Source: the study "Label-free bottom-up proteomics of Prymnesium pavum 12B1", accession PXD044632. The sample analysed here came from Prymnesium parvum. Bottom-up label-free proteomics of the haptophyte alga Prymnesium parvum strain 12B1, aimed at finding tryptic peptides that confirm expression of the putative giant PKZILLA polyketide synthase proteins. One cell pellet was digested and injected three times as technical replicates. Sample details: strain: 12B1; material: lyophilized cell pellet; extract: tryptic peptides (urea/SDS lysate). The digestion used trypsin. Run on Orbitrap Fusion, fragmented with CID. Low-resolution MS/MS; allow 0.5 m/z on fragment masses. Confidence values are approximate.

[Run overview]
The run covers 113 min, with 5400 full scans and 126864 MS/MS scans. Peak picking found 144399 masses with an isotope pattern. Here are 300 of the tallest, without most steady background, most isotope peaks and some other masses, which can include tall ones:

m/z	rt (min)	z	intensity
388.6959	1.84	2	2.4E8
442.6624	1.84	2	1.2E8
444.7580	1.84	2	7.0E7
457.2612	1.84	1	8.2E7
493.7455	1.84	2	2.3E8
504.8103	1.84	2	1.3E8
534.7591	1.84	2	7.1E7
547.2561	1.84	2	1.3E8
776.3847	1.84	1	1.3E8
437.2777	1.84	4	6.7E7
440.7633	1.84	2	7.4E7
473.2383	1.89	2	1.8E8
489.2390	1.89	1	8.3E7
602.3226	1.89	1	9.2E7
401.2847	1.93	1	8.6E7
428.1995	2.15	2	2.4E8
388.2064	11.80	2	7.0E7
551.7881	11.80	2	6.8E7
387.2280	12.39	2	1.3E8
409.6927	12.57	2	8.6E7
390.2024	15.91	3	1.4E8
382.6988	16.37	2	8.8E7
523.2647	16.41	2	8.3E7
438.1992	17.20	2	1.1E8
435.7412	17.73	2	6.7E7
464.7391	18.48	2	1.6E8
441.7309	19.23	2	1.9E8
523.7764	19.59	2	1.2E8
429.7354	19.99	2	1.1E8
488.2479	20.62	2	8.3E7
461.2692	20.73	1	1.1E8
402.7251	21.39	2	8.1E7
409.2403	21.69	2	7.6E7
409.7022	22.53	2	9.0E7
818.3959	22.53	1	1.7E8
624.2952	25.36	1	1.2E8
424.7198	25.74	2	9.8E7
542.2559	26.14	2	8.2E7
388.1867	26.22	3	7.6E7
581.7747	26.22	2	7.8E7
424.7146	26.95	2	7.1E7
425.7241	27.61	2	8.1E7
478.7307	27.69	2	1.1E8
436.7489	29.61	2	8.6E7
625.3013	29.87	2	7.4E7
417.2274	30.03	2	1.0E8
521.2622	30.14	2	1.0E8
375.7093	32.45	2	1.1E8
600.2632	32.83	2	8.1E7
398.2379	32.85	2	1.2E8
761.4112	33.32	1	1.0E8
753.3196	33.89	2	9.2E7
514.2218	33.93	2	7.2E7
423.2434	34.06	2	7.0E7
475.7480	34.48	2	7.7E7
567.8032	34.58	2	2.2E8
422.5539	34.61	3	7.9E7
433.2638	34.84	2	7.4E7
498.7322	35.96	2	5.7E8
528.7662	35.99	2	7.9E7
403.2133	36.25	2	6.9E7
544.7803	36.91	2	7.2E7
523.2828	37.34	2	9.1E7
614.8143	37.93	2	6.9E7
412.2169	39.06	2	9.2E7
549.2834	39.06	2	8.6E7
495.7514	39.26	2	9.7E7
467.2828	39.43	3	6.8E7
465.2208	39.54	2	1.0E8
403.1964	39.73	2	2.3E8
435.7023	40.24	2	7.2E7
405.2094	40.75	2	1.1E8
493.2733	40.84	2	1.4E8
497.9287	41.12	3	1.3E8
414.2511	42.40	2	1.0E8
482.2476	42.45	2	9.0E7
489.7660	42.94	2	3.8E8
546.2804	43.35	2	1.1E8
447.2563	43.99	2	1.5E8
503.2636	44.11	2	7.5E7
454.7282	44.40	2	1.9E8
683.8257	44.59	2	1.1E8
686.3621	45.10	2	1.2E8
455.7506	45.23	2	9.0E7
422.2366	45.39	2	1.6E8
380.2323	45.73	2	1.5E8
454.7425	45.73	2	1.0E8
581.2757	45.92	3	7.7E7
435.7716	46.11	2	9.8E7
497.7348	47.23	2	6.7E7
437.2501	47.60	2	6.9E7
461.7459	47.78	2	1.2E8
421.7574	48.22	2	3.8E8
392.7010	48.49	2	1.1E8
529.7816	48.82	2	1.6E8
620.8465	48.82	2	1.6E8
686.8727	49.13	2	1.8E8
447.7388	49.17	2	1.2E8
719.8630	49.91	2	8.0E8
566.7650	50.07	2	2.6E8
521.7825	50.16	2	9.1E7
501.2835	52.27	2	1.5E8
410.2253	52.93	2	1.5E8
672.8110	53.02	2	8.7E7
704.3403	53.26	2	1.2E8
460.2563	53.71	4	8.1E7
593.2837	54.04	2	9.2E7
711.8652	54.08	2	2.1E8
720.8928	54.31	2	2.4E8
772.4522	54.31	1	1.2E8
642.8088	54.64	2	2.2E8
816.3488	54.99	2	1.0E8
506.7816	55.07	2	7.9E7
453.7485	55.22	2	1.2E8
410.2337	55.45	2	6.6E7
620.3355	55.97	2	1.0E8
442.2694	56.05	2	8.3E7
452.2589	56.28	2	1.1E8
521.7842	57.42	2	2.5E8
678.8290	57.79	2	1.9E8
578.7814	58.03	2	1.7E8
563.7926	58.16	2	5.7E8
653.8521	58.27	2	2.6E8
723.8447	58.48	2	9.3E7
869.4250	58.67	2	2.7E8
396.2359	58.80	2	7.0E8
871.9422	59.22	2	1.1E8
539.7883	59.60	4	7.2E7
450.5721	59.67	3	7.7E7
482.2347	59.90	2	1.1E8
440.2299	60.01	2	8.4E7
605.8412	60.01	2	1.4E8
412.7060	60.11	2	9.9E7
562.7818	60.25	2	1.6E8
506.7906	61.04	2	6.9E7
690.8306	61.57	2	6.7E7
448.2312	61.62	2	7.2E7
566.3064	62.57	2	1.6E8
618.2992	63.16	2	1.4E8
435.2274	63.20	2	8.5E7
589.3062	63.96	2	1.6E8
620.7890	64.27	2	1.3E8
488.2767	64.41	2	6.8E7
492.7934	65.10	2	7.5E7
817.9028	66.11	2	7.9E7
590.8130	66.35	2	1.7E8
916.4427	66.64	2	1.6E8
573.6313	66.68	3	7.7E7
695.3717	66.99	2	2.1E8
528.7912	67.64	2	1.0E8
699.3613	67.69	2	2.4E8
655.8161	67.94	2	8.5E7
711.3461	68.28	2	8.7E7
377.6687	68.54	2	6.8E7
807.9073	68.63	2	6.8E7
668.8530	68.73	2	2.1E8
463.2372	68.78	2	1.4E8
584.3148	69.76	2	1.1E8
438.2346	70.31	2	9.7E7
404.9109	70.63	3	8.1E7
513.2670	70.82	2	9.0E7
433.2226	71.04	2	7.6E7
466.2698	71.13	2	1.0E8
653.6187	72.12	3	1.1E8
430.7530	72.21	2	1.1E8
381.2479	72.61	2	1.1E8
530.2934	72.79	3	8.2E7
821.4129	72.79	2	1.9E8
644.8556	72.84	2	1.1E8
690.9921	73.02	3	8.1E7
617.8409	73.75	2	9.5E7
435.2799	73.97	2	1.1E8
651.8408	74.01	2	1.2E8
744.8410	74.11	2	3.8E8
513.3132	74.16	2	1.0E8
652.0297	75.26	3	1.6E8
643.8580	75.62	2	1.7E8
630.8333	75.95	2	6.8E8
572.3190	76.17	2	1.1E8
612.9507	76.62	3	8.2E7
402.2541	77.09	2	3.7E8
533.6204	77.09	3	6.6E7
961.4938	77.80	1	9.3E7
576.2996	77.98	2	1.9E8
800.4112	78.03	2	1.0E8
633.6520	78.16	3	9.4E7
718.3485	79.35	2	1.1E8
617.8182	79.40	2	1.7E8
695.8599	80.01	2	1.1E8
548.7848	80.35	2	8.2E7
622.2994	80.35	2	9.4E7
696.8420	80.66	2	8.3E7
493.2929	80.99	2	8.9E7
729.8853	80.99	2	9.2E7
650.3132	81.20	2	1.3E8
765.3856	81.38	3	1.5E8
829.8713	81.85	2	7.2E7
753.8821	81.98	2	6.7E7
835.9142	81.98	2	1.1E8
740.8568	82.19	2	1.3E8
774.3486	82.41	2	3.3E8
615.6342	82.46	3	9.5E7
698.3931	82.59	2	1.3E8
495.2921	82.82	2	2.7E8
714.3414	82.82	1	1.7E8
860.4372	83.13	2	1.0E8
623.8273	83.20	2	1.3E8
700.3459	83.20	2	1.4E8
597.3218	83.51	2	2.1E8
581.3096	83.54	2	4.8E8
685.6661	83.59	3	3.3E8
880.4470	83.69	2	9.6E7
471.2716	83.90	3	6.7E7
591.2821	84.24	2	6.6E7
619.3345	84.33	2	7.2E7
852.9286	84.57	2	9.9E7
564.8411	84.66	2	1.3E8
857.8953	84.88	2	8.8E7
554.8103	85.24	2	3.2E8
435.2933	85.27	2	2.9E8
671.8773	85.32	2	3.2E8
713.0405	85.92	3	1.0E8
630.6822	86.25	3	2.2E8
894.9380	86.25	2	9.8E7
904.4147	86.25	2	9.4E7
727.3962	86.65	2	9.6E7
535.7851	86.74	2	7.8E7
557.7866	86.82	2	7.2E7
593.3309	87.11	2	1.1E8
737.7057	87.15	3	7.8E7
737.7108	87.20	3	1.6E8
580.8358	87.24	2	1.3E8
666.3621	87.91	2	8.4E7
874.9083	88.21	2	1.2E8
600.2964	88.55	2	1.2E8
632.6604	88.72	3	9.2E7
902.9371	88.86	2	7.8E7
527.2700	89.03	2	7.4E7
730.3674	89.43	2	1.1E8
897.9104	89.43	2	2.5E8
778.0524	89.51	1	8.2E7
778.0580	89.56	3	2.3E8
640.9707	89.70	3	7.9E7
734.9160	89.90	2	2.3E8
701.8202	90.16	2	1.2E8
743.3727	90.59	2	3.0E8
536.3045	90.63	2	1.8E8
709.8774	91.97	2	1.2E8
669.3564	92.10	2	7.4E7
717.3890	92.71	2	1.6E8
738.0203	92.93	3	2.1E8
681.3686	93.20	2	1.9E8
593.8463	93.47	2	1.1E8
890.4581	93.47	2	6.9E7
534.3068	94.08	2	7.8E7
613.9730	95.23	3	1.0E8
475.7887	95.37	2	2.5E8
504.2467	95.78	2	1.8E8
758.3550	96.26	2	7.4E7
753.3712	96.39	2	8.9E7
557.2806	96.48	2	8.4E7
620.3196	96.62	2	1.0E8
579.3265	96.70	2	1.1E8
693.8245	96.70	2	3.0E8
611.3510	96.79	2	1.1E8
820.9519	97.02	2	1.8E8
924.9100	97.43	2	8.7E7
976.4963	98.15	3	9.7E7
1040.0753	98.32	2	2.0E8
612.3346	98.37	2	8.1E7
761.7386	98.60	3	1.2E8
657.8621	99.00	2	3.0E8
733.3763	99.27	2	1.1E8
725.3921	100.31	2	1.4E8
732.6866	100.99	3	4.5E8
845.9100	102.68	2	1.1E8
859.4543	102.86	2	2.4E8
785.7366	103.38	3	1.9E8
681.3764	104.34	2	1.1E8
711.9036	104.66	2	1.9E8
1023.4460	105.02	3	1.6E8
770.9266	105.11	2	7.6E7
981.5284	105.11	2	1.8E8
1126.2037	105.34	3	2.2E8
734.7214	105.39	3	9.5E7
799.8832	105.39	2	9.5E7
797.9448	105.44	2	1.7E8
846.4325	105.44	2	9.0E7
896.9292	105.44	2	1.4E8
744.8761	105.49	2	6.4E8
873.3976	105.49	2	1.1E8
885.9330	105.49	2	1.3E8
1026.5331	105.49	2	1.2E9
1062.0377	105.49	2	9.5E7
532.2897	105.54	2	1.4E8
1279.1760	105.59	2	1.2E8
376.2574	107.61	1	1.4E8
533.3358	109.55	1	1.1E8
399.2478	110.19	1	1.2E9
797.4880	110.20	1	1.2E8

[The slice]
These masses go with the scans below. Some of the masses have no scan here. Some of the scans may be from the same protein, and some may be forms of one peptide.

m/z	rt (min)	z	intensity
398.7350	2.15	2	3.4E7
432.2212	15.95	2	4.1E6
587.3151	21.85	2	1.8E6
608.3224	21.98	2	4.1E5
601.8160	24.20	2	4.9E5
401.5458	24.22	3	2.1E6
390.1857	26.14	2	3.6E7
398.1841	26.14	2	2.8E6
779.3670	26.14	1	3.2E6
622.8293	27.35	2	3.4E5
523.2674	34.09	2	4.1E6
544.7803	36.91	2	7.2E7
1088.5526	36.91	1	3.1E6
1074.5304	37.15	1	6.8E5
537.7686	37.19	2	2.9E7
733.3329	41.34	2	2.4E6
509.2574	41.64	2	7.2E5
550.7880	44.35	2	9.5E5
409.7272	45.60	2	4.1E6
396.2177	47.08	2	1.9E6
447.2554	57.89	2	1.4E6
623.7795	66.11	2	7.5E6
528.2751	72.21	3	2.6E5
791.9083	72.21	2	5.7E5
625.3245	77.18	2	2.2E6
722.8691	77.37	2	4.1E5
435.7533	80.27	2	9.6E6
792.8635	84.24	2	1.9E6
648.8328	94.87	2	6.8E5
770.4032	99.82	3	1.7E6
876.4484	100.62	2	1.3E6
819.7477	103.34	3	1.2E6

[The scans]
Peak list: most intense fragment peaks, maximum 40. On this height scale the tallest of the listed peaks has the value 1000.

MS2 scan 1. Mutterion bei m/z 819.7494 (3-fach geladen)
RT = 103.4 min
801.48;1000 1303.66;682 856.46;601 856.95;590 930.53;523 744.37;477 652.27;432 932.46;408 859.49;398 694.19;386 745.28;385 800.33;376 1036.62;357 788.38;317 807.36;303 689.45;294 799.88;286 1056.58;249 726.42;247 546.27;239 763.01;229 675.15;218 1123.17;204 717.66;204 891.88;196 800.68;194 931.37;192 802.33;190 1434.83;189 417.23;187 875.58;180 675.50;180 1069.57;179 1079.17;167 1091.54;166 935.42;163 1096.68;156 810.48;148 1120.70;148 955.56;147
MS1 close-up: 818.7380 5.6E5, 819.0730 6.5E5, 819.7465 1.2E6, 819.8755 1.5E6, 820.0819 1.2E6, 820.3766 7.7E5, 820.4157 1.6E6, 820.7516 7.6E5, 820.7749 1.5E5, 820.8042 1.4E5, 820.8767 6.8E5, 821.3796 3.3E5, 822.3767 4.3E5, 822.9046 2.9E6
Assignment: LVDQLREELSESQAALEEAQAK
Confidence in the match: 0.99
Also possible: n/a
Fragment matches: 417.23 (y4) | 546.27 (y5) | 675.15 (y6) | 788.38 (y7) | 800.33 (b14++) | 859.49 (y8) | 891.88 (b16++) | 930.53 (y9) | 931.37 (y9 isotope) | 955.56 (a8) | 1056.58 (b19++ or y19-H2O++) | 1096.68 (b9) | 1120.70 (b20++) | 1123.17 (y20++)

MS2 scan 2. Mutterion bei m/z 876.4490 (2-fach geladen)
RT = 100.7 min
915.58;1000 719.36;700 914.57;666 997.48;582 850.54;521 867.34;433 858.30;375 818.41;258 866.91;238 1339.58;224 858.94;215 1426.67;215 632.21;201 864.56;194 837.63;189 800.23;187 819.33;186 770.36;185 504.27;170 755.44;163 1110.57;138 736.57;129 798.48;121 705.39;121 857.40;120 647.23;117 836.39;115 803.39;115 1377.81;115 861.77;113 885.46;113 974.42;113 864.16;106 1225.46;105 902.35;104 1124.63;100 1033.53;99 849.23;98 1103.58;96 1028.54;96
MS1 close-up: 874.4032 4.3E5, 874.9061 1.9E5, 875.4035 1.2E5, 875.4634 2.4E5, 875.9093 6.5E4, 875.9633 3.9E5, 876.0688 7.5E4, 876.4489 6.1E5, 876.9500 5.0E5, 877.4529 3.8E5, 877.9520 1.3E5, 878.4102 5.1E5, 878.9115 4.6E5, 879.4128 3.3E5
Assignment: VLISNDLFMSQESIR
Confidence in the match: 0.99
Also possible: n/a
Fragment matches: 504.27 (y4) | 632.21 (y5) | 719.36 (y6) | 755.44 (b7) | 770.36 (y13++) | 850.54 (y7) | 867.34 (parent-H2O++) | 885.46 (b8-NH3) | 902.35 (b8) | 997.48 (y8) | 1033.53 (b9) | 1103.58 (b10-NH3) | 1110.57 (y9) | 1225.46 (y10) | 1339.58 (y11) | 1377.81 (b12) | 1426.67 (y12)

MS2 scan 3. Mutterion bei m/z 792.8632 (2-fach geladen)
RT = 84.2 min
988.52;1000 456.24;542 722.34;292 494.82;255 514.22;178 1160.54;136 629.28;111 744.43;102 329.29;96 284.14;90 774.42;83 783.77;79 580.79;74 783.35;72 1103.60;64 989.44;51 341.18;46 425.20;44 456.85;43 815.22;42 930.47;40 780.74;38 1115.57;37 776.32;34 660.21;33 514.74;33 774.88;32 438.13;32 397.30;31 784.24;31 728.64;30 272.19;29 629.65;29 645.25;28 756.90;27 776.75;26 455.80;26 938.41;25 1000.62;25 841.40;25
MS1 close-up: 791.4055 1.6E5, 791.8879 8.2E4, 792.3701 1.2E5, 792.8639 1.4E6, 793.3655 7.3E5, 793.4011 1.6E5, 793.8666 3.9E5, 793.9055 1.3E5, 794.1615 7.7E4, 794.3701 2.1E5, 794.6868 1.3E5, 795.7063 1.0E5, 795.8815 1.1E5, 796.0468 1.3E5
Assignment: [Formyl]-LPGEGDPFDDGKGPR
Confidence in the match: 0.90
Also possible: n/a
Fragment matches: 272.19 (y2) | 329.29 (y3) | 397.30 (a4) | 425.20 (b4) | 494.82 (y9++) | 514.22 (y5) | 580.79 (y11++) | 629.28 (y6) | 645.25 (y12++) | 722.34 (y14++) | 744.43 (y7) | 841.40 (b8) | 938.41 (b9-H2O) | 988.52 (y9) | 989.44 (y9 isotope) | 1103.60 (y10) | 1160.54 (y11)

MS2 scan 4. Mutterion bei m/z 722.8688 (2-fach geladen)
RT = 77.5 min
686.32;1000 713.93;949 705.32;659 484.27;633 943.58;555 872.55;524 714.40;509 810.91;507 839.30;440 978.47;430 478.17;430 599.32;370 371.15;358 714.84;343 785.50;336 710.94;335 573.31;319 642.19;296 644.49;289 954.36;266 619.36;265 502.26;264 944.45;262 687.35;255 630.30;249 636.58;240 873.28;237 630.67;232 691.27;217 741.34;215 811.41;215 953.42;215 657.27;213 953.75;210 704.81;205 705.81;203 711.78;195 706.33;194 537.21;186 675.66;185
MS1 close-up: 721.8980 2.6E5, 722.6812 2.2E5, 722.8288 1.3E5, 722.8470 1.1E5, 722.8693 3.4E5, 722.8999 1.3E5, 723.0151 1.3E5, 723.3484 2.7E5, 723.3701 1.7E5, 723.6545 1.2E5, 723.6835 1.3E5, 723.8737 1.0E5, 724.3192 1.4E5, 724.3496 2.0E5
Assignment: [Acetyl]-STASLASVSSSLHR
Confidence in the match: 0.90
Also possible: n/a
Fragment matches: 371.15 (b4-H2O) | 484.27 (b5-H2O) | 502.26 (b5) | 573.31 (b6) | 599.32 (y5) | 642.19 (b7-H2O) | 686.32 (y6) | 687.35 (y6 isotope) | 713.93 (parent-H2O++) | 741.34 (b8-H2O) | 785.50 (y7) | 872.55 (y8) | 943.58 (y9) | 944.45 (y9 isotope)

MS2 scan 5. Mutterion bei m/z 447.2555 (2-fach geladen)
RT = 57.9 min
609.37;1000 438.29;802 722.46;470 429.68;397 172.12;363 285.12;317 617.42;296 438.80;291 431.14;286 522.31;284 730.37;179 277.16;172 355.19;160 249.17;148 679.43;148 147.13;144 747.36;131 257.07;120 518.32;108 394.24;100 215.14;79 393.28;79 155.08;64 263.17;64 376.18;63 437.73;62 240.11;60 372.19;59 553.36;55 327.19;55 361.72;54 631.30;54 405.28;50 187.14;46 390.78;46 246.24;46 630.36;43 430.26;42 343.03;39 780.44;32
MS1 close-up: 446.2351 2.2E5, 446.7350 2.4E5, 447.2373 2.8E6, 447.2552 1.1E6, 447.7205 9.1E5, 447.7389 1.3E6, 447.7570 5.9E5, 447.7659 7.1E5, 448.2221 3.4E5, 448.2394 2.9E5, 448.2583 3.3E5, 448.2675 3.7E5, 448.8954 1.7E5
Assignment: LYVLETR
Confidence in the match: 0.80
Also possible: n/a
Fragment matches: 249.17 (a2) | 277.16 (b2) | 376.18 (b3) | 390.78 (y6++) | 405.28 (y3) | 438.29 (parent-H2O++) | 518.32 (y4) | 617.42 (y5) | 780.44 (y6)

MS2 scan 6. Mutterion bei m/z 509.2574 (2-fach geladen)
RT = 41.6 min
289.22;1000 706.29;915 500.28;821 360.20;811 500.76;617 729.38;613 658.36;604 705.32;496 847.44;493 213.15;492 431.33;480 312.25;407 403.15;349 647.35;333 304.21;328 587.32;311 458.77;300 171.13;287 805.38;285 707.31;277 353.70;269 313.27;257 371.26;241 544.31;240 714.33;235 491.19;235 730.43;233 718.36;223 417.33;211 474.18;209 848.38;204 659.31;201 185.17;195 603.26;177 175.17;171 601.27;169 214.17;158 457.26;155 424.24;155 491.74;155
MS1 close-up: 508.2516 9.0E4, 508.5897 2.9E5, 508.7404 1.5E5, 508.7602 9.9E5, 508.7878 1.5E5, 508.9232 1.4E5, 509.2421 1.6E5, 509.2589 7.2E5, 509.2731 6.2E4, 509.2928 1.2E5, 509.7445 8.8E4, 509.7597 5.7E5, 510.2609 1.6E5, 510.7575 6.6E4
Assignment: AVEACLAAGGR
Confidence in the match: 0.99
Also possible: n/a
Fragment matches: 171.13 (b2) | 175.17 (y1) | 289.22 (y3) | 360.20 (y4) | 371.26 (b4) | 424.24 (y9++) | 431.33 (y5) | 474.18 (b5) | 500.28 (parent-H2O++) | 544.31 (y6) | 587.32 (b6) | 647.35 (y7) | 658.36 (b7) | 659.31 (b7 isotope) | 718.36 (y8) | 729.38 (b8) | 730.43 (b8 isotope) | 847.44 (y9) | 848.38 (y9 isotope)

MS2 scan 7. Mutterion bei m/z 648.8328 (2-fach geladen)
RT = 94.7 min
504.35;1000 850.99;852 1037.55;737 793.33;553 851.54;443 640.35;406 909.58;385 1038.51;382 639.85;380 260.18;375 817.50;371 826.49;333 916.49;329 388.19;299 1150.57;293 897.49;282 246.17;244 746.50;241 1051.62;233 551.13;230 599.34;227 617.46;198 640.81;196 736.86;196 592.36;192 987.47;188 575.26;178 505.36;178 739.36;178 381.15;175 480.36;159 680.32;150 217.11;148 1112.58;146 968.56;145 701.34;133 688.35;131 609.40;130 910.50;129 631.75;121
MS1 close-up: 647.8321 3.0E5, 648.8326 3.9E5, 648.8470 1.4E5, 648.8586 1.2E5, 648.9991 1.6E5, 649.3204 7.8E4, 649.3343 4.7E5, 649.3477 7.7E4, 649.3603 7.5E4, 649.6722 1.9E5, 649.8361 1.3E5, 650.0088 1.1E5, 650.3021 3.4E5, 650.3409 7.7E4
Assignment: MQQYEIPFIK
Confidence in the match: 0.99
Also possible: n/a
Fragment matches: 260.18 (y2 or b2) | 388.19 (b3) | 504.35 (y4) | 505.36 (y4 isotope) | 551.13 (b4) | 617.46 (y5) | 639.85 (parent-H2O++) | 680.32 (b5) | 746.50 (y6) | 793.33 (b6) | 909.58 (y7) | 910.50 (y7 isotope) | 1037.55 (y8) | 1038.51 (y8 isotope) | 1150.57 (b9)

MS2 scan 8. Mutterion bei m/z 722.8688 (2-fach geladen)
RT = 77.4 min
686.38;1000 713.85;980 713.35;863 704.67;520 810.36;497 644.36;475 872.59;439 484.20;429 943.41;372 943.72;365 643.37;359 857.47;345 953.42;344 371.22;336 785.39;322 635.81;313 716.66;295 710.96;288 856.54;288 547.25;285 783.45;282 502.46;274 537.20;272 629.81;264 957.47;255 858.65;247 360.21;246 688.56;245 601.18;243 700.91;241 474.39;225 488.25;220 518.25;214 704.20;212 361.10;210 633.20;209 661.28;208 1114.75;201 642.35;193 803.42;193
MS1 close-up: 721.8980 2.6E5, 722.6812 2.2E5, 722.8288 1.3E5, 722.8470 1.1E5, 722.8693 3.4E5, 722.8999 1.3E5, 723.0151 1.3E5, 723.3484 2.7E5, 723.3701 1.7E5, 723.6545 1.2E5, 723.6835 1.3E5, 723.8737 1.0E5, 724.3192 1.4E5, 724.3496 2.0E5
Same precursor as scan 4 and at about the same time. The peaks in common include that scan's b5, y6, y7, y8 and y9.
Assignment: [Acetyl]-STASLASVSSSLHR
Confidence in the match: 0.90
Also possible: n/a
Fragment matches: 371.22 (b4-H2O) | 474.39 (a5) | 484.20 (b5-H2O) | 502.46 (b5) | 642.35 (b7-H2O) | 686.38 (y6) | 713.85 (parent-H2O++) | 785.39 (y7) | 872.59 (y8) | 943.41 (y9)

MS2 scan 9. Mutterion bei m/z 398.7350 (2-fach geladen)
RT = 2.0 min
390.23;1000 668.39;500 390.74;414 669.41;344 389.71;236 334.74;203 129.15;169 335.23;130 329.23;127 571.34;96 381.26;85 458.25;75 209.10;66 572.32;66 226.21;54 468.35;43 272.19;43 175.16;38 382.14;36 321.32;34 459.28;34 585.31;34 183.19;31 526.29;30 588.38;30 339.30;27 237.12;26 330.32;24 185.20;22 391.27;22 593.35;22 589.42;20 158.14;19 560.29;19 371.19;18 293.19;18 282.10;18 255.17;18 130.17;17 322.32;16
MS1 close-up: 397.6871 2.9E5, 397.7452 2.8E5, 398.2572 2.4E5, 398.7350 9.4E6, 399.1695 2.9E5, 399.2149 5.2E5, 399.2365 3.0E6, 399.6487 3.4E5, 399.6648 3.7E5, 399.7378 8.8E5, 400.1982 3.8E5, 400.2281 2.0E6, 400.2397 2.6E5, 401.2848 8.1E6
Assignment: KPIEGPR
Confidence in the match: 0.99
Also possible: n/a
Fragment matches: 175.16 (y1) | 209.10 (b2-NH3) | 226.21 (b2) | 272.19 (y2) | 321.32 (b3-H2O) | 329.23 (y3) | 334.74 (y6++) | 339.30 (b3) | 389.71 (parent-H2O++) | 458.25 (y4) | 468.35 (b4) | 571.34 (y5) | 668.39 (y6)

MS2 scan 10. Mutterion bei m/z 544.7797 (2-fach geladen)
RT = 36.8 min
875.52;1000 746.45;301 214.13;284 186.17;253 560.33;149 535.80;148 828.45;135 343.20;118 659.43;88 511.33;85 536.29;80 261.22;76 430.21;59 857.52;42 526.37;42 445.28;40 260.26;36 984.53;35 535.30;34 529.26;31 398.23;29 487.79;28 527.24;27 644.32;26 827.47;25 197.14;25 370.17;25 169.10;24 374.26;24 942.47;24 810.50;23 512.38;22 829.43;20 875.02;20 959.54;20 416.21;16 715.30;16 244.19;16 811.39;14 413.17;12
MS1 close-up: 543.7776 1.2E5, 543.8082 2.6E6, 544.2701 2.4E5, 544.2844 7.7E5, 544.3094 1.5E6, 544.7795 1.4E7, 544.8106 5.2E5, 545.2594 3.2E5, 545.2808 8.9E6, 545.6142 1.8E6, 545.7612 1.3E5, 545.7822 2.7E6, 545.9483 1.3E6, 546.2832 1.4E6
Assignment: NVESVDAINK
Confidence in the match: 0.99
Also possible: n/a
Fragment matches: 186.17 (a2) | 197.14 (b2-NH3) | 214.13 (b2) | 244.19 (y2-NH3) | 261.22 (y2) | 343.20 (b3) | 374.26 (y3) | 413.17 (b4-NH3) | 430.21 (b4) | 445.28 (y4) | 487.79 (y9++) | 511.33 (b5-H2O) | 529.26 (b5) | 535.80 (parent-H2O++) | 560.33 (y5) | 644.32 (b6) | 659.43 (y6) | 715.30 (b7) | 746.45 (y7) | 810.50 (b8-H2O) | 828.45 (b8) | 829.43 (b8 isotope) | 857.52 (y8-H2O) | 875.52 (y8) | 942.47 (b9)

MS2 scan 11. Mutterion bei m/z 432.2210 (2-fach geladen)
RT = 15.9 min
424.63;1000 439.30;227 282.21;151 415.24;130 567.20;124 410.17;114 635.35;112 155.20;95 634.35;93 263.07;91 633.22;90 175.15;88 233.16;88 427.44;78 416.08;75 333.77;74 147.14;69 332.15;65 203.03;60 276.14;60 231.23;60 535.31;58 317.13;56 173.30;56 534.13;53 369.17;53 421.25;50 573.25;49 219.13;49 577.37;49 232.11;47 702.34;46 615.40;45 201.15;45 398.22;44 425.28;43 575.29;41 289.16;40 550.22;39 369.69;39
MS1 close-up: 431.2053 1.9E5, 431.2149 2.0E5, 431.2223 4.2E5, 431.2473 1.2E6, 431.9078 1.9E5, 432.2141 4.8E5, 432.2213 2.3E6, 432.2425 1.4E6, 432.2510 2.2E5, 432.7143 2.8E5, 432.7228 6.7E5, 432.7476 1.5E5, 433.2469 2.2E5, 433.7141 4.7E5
Assignment: no peptide assigned

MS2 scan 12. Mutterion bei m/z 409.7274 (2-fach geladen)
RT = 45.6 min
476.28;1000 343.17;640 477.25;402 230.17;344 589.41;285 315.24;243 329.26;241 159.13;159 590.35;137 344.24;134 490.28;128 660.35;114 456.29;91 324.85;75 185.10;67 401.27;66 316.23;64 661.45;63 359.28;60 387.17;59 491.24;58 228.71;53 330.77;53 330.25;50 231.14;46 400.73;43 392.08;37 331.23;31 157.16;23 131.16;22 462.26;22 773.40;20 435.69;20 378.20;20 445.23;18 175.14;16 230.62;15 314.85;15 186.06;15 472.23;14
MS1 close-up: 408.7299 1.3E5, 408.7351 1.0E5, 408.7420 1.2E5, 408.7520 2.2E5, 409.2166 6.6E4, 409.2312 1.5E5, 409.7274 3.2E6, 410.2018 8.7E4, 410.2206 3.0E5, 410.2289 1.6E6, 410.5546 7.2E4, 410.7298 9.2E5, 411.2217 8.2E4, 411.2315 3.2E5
Assignment: TGAIFPGR
Confidence in the match: 0.99
Also possible: n/a
Fragment matches: 131.16 (a2) | 157.16 (y1-H2O) | 159.13 (b2) | 175.14 (y1) | 230.17 (b3) | 315.24 (a4) | 329.26 (y3) | 330.77 (y6++) | 343.17 (b4) | 359.28 (y7++) | 400.73 (parent-H2O++) | 462.26 (a5) | 476.28 (y4) | 477.25 (y4 isotope) | 490.28 (b5) | 589.41 (y5) | 590.35 (y5 isotope) | 660.35 (y6) | 661.45 (y6 isotope)

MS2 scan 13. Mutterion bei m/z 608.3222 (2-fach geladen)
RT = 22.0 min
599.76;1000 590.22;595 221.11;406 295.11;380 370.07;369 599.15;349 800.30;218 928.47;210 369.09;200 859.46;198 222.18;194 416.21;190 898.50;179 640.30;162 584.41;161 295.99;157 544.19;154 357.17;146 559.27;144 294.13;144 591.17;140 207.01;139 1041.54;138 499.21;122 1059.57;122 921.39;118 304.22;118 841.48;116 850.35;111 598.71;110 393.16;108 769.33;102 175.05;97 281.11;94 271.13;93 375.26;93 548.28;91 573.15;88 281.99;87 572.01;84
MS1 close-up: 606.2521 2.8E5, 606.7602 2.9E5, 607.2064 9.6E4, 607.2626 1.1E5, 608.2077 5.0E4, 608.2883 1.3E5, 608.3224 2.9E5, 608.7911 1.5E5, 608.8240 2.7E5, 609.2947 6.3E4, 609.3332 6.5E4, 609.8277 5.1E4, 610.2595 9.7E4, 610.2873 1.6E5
Assignment: RAEQVSEQLR
Confidence in the match: 0.99
Also possible: n/a
Fragment matches: 175.05 (y1) | 271.13 (y2-NH3) | 357.17 (b3) | 416.21 (y3) | 584.41 (b5) | 599.76 (parent-H2O++) | 800.30 (b7) | 841.48 (y7-H2O) | 859.46 (y7) | 928.47 (b8) | 1041.54 (b9) | 1059.57 (y9)

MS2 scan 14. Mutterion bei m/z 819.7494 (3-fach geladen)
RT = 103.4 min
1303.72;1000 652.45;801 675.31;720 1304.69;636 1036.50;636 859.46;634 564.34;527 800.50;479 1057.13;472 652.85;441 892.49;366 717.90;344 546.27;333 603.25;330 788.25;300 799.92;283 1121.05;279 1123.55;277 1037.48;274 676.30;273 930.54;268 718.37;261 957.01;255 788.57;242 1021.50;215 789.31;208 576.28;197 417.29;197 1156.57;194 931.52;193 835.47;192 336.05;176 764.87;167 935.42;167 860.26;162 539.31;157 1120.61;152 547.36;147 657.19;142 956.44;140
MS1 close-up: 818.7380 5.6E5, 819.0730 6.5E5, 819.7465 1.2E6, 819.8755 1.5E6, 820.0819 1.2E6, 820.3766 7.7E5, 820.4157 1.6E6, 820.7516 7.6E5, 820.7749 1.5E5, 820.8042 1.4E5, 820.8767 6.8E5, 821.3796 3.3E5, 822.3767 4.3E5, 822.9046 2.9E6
The same precursor as scan 1 and at about the same time. Recurring here: that scan's b20++, y4, y5, y6, y7, y8, y9 and y20++.
Assignment: LVDQLREELSESQAALEEAQAK
Confidence in the match: 0.90
Also possible: n/a
Fragment matches: 417.29 (y4) | 546.27 (y5) | 547.36 (y5 isotope) | 657.19 (b11++ or y6-H2O) | 675.31 (y6) | 676.30 (y6 isotope) | 764.87 (b13++) | 788.25 (y7) | 799.92 (b14++) | 835.47 (b15++) | 859.46 (y8) | 930.54 (y9) | 931.52 (y9 isotope) | 956.44 (b17++) | 1021.50 (b18++) | 1121.05 (b20++) | 1123.55 (y20++) | 1156.57 (b21++)

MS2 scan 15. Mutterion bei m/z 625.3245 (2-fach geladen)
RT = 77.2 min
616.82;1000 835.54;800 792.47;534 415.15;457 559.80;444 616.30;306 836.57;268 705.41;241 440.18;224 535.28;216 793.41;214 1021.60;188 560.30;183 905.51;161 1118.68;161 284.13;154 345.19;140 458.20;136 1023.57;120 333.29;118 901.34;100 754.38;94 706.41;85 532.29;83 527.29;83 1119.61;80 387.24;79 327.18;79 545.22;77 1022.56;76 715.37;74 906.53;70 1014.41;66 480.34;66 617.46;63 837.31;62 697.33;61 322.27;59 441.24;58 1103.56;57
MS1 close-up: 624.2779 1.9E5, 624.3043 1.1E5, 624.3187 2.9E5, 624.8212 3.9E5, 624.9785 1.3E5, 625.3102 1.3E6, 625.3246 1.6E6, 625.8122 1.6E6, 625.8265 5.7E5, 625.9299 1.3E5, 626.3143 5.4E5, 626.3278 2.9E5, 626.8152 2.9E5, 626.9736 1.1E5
Assignment: MPGEPTLTYIK
Confidence in the match: 0.90
Also possible: n/a
Fragment matches: 387.24 (a4) | 415.15 (b4) | 559.80 (y10++) | 616.82 (parent-H2O++) | 835.54 (y7) | 836.57 (y7 isotope) | 1021.60 (y9) | 1022.56 (y9 isotope) | 1103.56 (b10) | 1118.68 (y10) | 1119.61 (y10 isotope)

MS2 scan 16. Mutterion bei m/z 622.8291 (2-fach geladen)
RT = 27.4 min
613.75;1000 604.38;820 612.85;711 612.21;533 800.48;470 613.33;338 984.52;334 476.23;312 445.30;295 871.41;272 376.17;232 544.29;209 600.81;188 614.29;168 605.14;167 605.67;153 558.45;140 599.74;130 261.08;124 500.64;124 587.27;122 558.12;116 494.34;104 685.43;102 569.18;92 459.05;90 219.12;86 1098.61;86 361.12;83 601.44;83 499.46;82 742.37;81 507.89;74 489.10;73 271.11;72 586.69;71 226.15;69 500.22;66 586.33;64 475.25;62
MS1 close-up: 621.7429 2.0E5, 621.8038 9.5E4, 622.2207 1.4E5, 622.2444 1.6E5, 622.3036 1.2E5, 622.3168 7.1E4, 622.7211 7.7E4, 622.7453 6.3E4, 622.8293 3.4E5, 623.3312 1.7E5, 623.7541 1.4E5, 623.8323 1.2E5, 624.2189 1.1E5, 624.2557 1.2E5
Against scan 10, the neutral mass is about 156.10 Da heavier. The peaks in common include scan 10's y2 and y4. Shifted by that mass: scan 10's b3 to 499.46 (b4 here), b4 to 586.33 (b5 here), b5 to 685.43 (b6 here), b6 to 800.48 (b7 here), b7 to 871.41 (b8 here).
Assignment: RNVESVDAINK
Confidence in the match: 0.99
Also possible: n/a
Fragment matches: 261.08 (y2) | 271.11 (b2) | 445.30 (y4) | 499.46 (b4) | 586.33 (b5) | 613.75 (parent-H2O++) | 685.43 (b6) | 800.48 (b7) | 871.41 (b8) | 984.52 (b9) | 1098.61 (b10)

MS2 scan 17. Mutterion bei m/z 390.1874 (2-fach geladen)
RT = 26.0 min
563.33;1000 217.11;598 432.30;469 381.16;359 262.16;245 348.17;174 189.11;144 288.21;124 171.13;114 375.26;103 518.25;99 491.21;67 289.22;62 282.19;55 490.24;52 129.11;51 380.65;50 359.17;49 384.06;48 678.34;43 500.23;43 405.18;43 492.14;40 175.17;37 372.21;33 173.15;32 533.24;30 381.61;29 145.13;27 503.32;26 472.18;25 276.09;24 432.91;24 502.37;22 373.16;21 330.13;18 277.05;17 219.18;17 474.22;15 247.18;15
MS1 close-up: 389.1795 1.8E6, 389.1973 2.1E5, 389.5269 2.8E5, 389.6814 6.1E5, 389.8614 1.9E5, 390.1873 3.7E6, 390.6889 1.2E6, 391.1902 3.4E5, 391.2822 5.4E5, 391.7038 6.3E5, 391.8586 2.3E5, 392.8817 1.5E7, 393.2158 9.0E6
Assignment: TDMGISR
Confidence in the match: 0.99
Also possible: n/a
Fragment matches: 175.17 (y1) | 189.11 (a2) | 217.11 (b2) | 262.16 (y2) | 282.19 (y5++) | 330.13 (b3-H2O) | 348.17 (b3) | 375.26 (y3) | 381.16 (parent-H2O++) | 405.18 (b4) | 432.30 (y4) | 490.24 (a5) | 500.23 (b5-H2O) | 518.25 (b5) | 563.33 (y5) | 678.34 (y6)

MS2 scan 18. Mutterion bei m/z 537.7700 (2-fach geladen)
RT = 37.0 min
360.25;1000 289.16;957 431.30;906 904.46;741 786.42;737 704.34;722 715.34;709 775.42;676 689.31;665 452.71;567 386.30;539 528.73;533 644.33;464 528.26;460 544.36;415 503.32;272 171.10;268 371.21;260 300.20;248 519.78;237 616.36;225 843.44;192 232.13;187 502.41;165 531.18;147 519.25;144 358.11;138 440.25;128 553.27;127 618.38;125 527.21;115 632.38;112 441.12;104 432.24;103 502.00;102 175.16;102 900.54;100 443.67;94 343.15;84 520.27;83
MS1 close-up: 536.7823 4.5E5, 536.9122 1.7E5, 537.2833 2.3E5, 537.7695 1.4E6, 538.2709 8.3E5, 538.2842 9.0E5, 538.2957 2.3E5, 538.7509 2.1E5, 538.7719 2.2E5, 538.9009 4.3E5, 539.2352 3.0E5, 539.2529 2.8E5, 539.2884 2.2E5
Relative to scan 6, this peptide measures about 57.03 Da heavier. Shared peaks include scan 6's b2, b4, y1, y3, y4, y5 and y6. Moved by the same mass: scan 6's b5 to 531.18, b6 to 644.33, b7 to 715.34, b8 to 786.42, y7 to 704.34.
Assignment: AVEAC[Carbamidomethyl]LAAGGR
Confidence in the match: 0.99
Also possible: n/a
Fragment matches: 171.10 (b2) | 175.16 (y1) | 232.13 (y2) | 289.16 (y3) | 300.20 (b3) | 343.15 (y4-NH3 or a4) | 360.25 (y4) | 371.21 (b4) | 431.30 (y5) | 432.24 (y5 isotope) | 452.71 (y9++) | 502.41 (y10++) | 528.73 (parent-H2O++) | 531.18 (b5) | 544.36 (y6) | 616.36 (a6) | 644.33 (b6) | 704.34 (y7) | 715.34 (b7) | 775.42 (y8) | 786.42 (b8) | 843.44 (b9) | 900.54 (b10) | 904.46 (y9)

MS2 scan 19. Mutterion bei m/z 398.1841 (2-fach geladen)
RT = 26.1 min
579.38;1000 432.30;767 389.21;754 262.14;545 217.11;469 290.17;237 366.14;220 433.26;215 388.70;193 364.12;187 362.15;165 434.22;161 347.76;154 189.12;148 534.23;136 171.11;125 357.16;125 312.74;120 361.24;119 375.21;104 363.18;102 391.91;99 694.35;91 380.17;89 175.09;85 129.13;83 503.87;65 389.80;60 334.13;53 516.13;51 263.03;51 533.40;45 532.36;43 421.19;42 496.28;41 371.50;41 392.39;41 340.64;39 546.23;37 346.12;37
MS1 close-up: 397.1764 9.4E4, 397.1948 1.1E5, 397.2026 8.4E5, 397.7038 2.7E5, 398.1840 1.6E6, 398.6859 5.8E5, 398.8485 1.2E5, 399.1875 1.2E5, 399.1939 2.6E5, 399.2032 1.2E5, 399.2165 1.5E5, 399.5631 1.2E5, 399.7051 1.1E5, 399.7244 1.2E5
Against scan 17, the neutral mass is about 15.99 Da heavier. Shared peaks include that scan's b2, y1, y2, y3 and y4. Moved by the same mass, divided by the ion's charge: that scan's b3 to 364.12, b4 to 421.19, b5 to 534.23, y5 to 579.38, y5++ to 290.17.
Assignment: TDM[Oxidation]GISR
Confidence in the match: 0.99
Also possible: n/a
Fragment matches: 175.09 (y1) | 189.12 (a2) | 217.11 (b2) | 262.14 (y2) | 290.17 (y5++) | 346.12 (b3-H2O) | 347.76 (y6++) | 357.16 (y3-H2O) | 364.12 (b3) | 375.21 (y3) | 389.21 (parent-H2O++) | 421.19 (b4) | 432.30 (y4) | 433.26 (y4 isotope) | 516.13 (b5-H2O) | 534.23 (b5) | 579.38 (y5) | 694.35 (y6)

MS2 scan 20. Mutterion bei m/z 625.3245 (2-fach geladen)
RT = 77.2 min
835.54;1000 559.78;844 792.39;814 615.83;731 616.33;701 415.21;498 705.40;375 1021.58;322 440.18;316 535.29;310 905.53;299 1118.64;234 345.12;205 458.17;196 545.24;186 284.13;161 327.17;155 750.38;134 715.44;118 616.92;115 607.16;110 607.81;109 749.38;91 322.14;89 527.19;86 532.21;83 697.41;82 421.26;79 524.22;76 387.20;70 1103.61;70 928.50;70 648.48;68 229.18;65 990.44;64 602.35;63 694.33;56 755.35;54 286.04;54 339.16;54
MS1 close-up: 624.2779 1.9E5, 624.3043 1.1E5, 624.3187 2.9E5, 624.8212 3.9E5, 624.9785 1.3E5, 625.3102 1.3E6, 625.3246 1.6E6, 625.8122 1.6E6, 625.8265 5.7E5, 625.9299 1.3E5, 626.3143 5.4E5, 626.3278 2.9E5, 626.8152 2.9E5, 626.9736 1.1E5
Same precursor as scan 15 and at about the same time. Shared peaks include scan 15's b4, b10, y7, y9, y10 and y10++.
Assignment: MPGEPTLTYIK
Confidence in the match: 0.99
Also possible: n/a
Fragment matches: 229.18 (b2) | 286.04 (b3) | 387.20 (a4) | 415.21 (b4) | 524.22 (y4) | 559.78 (y10++) | 615.83 (parent-H2O++) | 835.54 (y7) | 990.44 (b9) | 1021.58 (y9) | 1103.61 (b10) | 1118.64 (y10)

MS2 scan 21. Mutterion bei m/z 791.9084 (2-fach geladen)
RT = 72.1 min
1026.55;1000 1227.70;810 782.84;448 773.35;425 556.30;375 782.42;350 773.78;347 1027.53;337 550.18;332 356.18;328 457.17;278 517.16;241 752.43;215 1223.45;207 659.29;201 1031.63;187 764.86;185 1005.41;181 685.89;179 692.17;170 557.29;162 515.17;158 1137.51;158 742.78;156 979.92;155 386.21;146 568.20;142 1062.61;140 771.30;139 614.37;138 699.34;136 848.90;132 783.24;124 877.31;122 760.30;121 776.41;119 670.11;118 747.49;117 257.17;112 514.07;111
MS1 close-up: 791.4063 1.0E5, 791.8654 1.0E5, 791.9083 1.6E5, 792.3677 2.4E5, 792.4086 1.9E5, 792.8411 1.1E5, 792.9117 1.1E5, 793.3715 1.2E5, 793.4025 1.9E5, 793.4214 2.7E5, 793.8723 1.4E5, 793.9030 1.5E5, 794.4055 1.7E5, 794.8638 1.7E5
Assignment: GGVAAPVAETAAAAEAAR
Confidence in the match: 0.90
Also possible: n/a
Fragment matches: 257.17 (a4) | 356.18 (b5) | 517.16 (y5) | 614.37 (y13++) | 659.29 (y7) | 752.43 (b9) | 782.84 (parent-H2O++) | 1031.63 (y11) | 1137.51 (b14) | 1227.70 (y13)

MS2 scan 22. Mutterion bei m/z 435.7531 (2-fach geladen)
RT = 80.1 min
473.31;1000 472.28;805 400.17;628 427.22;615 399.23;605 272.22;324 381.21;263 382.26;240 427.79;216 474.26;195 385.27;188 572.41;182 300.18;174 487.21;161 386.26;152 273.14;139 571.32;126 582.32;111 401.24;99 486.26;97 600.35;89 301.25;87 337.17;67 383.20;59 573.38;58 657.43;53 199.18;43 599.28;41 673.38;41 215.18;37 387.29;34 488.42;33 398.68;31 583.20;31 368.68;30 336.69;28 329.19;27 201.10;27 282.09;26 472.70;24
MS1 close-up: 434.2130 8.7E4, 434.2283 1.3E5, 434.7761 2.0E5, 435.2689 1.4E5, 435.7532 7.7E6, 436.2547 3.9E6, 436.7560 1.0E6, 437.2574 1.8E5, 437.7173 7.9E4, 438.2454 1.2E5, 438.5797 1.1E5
Assignment: GLESVLPR
Confidence in the match: 0.40
Also possible: GLEVSLPR (prob. 0.10)
Fragment matches, assuming the first: 272.22 (y2) | 282.09 (b3-H2O) | 300.18 (b3) | 385.27 (y3) | 427.22 (parent-H2O++) | 486.26 (b5) | 571.32 (y5) | 599.28 (b6)

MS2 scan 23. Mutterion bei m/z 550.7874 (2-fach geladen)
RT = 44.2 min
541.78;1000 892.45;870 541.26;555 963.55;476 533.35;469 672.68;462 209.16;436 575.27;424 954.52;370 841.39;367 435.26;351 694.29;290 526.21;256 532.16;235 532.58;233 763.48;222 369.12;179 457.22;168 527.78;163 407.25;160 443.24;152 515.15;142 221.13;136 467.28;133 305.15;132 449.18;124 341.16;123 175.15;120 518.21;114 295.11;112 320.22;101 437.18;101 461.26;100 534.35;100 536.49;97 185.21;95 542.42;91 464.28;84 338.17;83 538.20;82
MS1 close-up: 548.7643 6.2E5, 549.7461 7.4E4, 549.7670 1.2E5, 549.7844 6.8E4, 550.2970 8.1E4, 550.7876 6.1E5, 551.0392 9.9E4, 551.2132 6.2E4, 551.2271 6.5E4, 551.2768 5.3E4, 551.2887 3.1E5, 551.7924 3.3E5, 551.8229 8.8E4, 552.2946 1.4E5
Assignment: HAEEVQFLK
Confidence in the match: 0.99
Also possible: n/a
Fragment matches: 209.16 (b2) | 320.22 (b3-H2O) | 338.17 (b3) | 407.25 (y3) | 449.18 (b4-H2O) | 467.28 (b4) | 541.78 (parent-H2O++) | 694.29 (b6) | 763.48 (y6) | 841.39 (b7) | 892.45 (y7) | 954.52 (b8) | 963.55 (y8)

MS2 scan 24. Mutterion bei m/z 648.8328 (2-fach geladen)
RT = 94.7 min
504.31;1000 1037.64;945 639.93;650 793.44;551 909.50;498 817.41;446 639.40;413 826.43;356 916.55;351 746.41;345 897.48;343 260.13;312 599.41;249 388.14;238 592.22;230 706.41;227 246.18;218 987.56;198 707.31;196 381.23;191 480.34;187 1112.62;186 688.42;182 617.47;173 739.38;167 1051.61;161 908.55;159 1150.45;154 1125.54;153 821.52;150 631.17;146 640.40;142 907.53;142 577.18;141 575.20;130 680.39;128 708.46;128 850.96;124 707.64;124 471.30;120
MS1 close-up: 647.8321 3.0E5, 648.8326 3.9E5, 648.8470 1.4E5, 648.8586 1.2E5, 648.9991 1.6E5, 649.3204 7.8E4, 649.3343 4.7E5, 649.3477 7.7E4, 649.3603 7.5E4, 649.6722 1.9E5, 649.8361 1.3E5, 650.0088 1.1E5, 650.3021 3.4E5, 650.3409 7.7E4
Same precursor as scan 7 and at about the same time. The peaks in common include that scan's b5, b6, b9, y4, y5, y6, y7 and y8.
Assignment: MQQYEIPFIK
Confidence in the match: 0.99
Also possible: n/a
Fragment matches: 260.13 (b2 or y2) | 388.14 (b3) | 504.31 (y4) | 617.47 (y5) | 639.93 (parent-H2O++) | 680.39 (b5) | 746.41 (y6) | 793.44 (b6) | 909.50 (y7) | 1037.64 (y8) | 1150.45 (b9)

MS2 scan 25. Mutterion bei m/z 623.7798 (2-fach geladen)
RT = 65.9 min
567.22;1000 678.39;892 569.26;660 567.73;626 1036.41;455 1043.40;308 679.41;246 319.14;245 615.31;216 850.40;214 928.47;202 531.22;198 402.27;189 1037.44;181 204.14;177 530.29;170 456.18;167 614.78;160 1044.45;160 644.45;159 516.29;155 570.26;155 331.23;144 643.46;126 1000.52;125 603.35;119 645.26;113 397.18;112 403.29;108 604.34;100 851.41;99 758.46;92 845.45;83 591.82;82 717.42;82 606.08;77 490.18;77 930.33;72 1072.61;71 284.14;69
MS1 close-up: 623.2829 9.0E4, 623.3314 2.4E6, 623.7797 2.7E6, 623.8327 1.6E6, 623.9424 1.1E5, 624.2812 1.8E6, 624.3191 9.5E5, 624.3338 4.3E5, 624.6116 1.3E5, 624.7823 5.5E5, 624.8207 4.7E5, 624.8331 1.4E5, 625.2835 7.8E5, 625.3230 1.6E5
Assignment: LPGEGDPFDDGK
Confidence in the match: 0.99
Also possible: n/a
Fragment matches: 204.14 (y2) | 319.14 (y3) | 397.18 (b4) | 490.18 (y9++) | 567.22 (y11++) | 569.26 (b6) | 570.26 (b6 isotope) | 614.78 (parent-H2O++) | 678.39 (y6) | 679.41 (y6 isotope) | 850.40 (y8) | 851.41 (y8 isotope) | 928.47 (b9) | 1036.41 (y10) | 1037.44 (y10 isotope) | 1043.40 (b10) | 1044.45 (b10 isotope)

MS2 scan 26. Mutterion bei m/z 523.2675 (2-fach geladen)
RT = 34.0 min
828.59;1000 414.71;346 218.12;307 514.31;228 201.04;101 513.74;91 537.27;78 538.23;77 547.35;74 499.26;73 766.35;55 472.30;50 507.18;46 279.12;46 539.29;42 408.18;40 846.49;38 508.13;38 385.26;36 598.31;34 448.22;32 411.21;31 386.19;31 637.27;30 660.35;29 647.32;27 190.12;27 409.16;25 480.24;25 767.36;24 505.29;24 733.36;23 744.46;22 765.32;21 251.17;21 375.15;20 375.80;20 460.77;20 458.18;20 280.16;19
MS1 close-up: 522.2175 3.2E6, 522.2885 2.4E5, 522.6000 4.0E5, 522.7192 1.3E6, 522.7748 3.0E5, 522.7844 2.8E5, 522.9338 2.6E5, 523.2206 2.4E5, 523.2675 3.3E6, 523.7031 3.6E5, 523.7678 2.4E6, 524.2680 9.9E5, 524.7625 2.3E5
Assignment: GC[Carbamidomethyl]PAIVTAEK
Confidence in the match: 0.90
Also possible: n/a
Fragment matches: 190.12 (a2) | 201.04 (b2-NH3) | 218.12 (b2) | 386.19 (b4) | 414.71 (y8++) | 448.22 (y4) | 499.26 (b5) | 514.31 (parent-H2O++) | 547.35 (y5) | 598.31 (b6) | 660.35 (y6) | 828.59 (y8)

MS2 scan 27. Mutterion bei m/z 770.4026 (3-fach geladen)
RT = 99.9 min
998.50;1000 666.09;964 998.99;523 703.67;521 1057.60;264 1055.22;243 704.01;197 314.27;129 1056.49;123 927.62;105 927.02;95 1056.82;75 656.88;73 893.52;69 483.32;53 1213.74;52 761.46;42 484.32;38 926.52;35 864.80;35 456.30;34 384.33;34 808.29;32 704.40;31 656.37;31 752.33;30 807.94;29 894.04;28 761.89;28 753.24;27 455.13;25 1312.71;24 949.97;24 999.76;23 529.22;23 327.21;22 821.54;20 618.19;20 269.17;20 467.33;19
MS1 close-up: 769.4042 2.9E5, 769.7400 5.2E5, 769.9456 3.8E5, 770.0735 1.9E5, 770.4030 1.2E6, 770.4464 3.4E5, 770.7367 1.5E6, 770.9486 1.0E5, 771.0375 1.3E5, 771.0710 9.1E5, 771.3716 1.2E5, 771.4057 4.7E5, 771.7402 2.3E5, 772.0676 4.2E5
Assignment: TVLPIGNPESVFAYGPVHQGAR
Confidence in the match: 0.90
Also possible: n/a
Fragment matches: 314.27 (b3) | 666.09 (y19+++) | 703.67 (y20+++) | 807.94 (y15++) | 821.54 (y8) | 864.80 (y16++) | 949.97 (y18++) | 998.50 (y19++) | 1055.22 (y20++)

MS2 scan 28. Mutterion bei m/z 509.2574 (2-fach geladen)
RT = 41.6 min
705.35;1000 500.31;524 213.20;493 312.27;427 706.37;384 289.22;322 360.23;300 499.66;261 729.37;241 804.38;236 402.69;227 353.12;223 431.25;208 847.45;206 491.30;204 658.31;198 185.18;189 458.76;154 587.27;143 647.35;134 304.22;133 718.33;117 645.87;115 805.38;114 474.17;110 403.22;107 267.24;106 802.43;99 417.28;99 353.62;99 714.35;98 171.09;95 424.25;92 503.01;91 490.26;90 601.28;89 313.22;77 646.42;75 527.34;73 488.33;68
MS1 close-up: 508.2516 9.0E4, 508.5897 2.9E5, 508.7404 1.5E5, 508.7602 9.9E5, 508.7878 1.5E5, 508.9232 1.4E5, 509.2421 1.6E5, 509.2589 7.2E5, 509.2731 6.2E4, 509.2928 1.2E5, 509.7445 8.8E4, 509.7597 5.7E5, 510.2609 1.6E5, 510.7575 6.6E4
Same precursor as scan 6 and at about the same time. Recurring here: that scan's b8, y3, y4, y5, y7, y8, y9 and y9++.
Assignment: AVEACLAAGGR
Confidence in the match: 0.99
Also possible: n/a
Fragment matches: 171.09 (b2) | 289.22 (y3) | 353.12 (b4-H2O) | 360.23 (y4) | 424.25 (y9++) | 431.25 (y5) | 474.17 (b5) | 500.31 (parent-H2O++) | 527.34 (y6-NH3) | 587.27 (b6) | 647.35 (y7) | 658.31 (b7) | 718.33 (y8) | 729.37 (b8) | 847.45 (y9)

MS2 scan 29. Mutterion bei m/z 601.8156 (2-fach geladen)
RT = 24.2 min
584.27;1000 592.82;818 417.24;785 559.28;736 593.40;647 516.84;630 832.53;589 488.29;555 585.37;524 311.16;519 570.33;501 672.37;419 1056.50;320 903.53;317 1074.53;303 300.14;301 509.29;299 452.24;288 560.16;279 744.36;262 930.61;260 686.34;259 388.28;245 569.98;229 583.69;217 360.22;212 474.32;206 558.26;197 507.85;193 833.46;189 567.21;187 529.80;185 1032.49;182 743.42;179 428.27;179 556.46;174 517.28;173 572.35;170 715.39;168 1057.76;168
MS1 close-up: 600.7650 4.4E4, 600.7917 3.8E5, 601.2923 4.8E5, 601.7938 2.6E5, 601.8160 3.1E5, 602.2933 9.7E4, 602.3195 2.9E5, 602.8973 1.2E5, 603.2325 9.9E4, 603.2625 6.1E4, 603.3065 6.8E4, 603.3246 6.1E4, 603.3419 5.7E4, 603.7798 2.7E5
Against scan 18, this peptide measures about 128.09 Da heavier. Shared peaks include scan 18's b3 and b7. Moved by the same mass: scan 18's y2 to 360.22 (y3 here), y3 to 417.24 (y4 here), y4 to 488.29 (y5 here), y5 to 559.28 (y6 here), y6 to 672.37 (y7 here).
Assignment: AVEAC[Carbamidomethyl]LAAGGRK
Confidence in the match: 0.99
Also possible: n/a
Fragment matches: 300.14 (b3) | 360.22 (y3) | 417.24 (y4) | 452.24 (y9++) | 488.29 (y5) | 507.85 (y10-H2O++) | 516.84 (y10++) | 559.28 (y6) | 560.16 (y6 isotope) | 592.82 (parent-H2O++) | 672.37 (y7) | 715.39 (b7) | 832.53 (y8) | 833.46 (y8 isotope) | 903.53 (y9) | 1032.49 (y10) | 1056.50 (b11)

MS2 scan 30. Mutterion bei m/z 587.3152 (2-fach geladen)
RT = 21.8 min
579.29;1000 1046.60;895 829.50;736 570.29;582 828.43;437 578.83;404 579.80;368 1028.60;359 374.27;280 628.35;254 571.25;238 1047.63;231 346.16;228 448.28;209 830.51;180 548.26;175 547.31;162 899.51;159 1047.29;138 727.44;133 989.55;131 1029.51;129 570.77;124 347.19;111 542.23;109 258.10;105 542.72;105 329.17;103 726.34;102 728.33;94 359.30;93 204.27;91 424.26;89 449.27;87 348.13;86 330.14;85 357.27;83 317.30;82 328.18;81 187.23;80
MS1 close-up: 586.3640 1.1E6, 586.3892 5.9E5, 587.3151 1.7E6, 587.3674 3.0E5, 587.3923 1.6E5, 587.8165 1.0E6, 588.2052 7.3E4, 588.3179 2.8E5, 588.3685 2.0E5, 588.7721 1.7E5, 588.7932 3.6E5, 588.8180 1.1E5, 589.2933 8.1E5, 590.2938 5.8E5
Compared with scan 26, this peptide measures about 128.10 Da heavier. Recurring here: that scan's y4, y5 and y8. Shifted by that mass: scan 26's b2 to 346.16 (b3 here), b6 to 726.34 (b7 here).
Assignment: KGC[Carbamidomethyl]PAIVTAEK
Confidence in the match: 0.99
Also possible: n/a
Fragment matches: 258.10 (y2-H2O) | 328.18 (b3-H2O) | 329.17 (b3-NH3 or y3-H2O) | 346.16 (b3) | 347.19 (y3) | 448.28 (y4) | 449.27 (y4 isotope) | 547.31 (y5) | 579.29 (parent-NH3++) | 726.34 (b7) | 828.43 (y8)

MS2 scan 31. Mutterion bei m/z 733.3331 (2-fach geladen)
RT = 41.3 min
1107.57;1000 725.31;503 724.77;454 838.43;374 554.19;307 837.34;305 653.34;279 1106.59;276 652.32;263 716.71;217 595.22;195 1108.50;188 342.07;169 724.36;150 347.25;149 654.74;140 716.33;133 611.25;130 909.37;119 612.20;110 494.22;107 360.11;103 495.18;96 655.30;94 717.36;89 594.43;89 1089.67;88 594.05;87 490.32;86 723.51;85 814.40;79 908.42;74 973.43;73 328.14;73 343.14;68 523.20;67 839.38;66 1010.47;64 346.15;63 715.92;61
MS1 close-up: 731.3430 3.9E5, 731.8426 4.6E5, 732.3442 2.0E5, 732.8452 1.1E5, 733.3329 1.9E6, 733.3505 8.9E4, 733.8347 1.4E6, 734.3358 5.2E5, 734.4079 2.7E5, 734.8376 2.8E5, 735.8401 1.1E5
Assignment: SASNPTANAGTFGDR
Confidence in the match: 0.99
Also possible: n/a
Fragment matches: 342.07 (b4-H2O) | 347.25 (y3) | 360.11 (b4) | 494.22 (y4) | 554.19 (y11++) | 595.22 (y5) | 611.25 (b7-H2O) | 652.32 (y6) | 724.77 (parent-H2O++) | 814.40 (b9) | 837.34 (y8) | 908.42 (y9) | 1106.59 (y11)

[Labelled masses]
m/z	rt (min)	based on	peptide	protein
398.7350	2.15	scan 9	KPIEGPR	Uncharacterized protein (A0AB34KC49)
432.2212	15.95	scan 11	unassigned	-
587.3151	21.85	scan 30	KGC[Carbamidomethyl]PAIVTAEK	Uncharacterized protein (A0AB34KC49)
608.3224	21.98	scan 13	RAEQVSEQLR	C2 NT-type domain-containing protein (A0AB34JMA9)
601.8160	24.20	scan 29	AVEAC[Carbamidomethyl]LAAGGRK	Uncharacterized protein (A0AB34KC49)
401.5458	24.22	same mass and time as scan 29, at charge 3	AVEAC[Carbamidomethyl]LAAGGRK	Uncharacterized protein (A0AB34KC49)
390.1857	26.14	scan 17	TDMGISR	Uncharacterized protein (A0AB34KC49)
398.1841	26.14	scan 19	TDM[Oxidation]GISR	Uncharacterized protein (A0AB34KC49)
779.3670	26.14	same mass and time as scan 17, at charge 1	TDMGISR	Uncharacterized protein (A0AB34KC49)
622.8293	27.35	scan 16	RNVESVDAINK	Uncharacterized protein (A0AB34KC49)
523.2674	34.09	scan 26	GC[Carbamidomethyl]PAIVTAEK	Uncharacterized protein (A0AB34KC49)
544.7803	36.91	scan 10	NVESVDAINK	Uncharacterized protein (A0AB34KC49)
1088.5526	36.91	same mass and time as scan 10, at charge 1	NVESVDAINK	Uncharacterized protein (A0AB34KC49)
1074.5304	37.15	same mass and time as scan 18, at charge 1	AVEAC[Carbamidomethyl]LAAGGR	Uncharacterized protein (A0AB34KC49)
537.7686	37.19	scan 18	AVEAC[Carbamidomethyl]LAAGGR	Uncharacterized protein (A0AB34KC49)
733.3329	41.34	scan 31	SASNPTANAGTFGDR	Dolichyl-diphosphooligosaccharide--protein glycosyltransferase subunit 1 (A0AB34IQ38)
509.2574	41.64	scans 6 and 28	AVEACLAAGGR	Uncharacterized protein (A0AB34KC49)
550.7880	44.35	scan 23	HAEEVQFLK	Uncharacterized protein (A0AB34IY88)
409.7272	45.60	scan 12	TGAIFPGR	Protein kinase domain-containing protein (A0AB34KEG3)
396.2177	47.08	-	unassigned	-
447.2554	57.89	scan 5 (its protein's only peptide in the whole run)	LYVLETR (uncertain)	Alkaline phosphatase (A0AB34J300), if the peptide is right (rests on one peptide)
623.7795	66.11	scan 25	LPGEGDPFDDGK	Uncharacterized protein (A0AB34KC49)
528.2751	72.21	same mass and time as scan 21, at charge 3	GGVAAPVAETAAAAEAAR	C2 NT-type domain-containing protein (A0AB34JMA9)
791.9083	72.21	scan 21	GGVAAPVAETAAAAEAAR	C2 NT-type domain-containing protein (A0AB34JMA9)
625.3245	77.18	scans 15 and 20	MPGEPTLTYIK	Dolichyl-diphosphooligosaccharide--protein glycosyltransferase subunit 1 (A0AB34IQ38)
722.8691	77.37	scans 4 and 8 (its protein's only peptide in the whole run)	[Acetyl]-STASLASVSSSLHR	DHHA2 domain-containing protein (A0AB34J779) (rests on one peptide)
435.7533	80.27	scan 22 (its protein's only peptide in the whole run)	GLESVLPR (only a guess)	Uncharacterized protein (A0AB34IHT9), if the peptide is right (rests on one peptide)
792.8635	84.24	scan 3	[Formyl]-LPGEGDPFDDGKGPR	Uncharacterized protein (A0AB34KC49)
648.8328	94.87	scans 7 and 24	MQQYEIPFIK	Dolichyl-diphosphooligosaccharide--protein glycosyltransferase subunit 1 (A0AB34IQ38)
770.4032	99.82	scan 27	TVLPIGNPESVFAYGPVHQGAR	Dolichyl-diphosphooligosaccharide--protein glycosyltransferase subunit 1 (A0AB34IQ38)
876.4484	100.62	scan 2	VLISNDLFMSQESIR	Protein kinase domain-containing protein (A0AB34KEG3)
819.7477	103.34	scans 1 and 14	LVDQLREELSESQAALEEAQAK	C2 NT-type domain-containing protein (A0AB34JMA9)

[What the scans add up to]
- Scans 1, 13, 14 and 21: 3 peptides of C2 NT-type domain-containing protein (AB1Y20_021523, A0AB34JMA9). These scans cover residues 490-511, 632-649 and 691-700 of its 823 residues.
- Scans 2 and 12: 2 peptides of Protein kinase domain-containing protein (AB1Y20_001754, A0AB34KEG3). These scans cover residues 273-280 and 425-439 of its 449 residues.
- Scans 3, 6, 9, 10, 16, 17, 18, 19, 25, 26, 28, 29 and 30: 10 peptides of Uncharacterized protein (AB1Y20_001293, A0AB34KC49). These scans cover residues 38-66 and 119-151 of its 192 residues.
- Scans 7, 15, 20, 24, 27 and 31: 4 peptides of Dolichyl-diphosphooligosaccharide--protein glycosyltransferase subunit 1 (AB1Y20_012009, A0AB34IQ38). These scans cover residues 244-253, 277-298 and 358-383 of its 398 residues.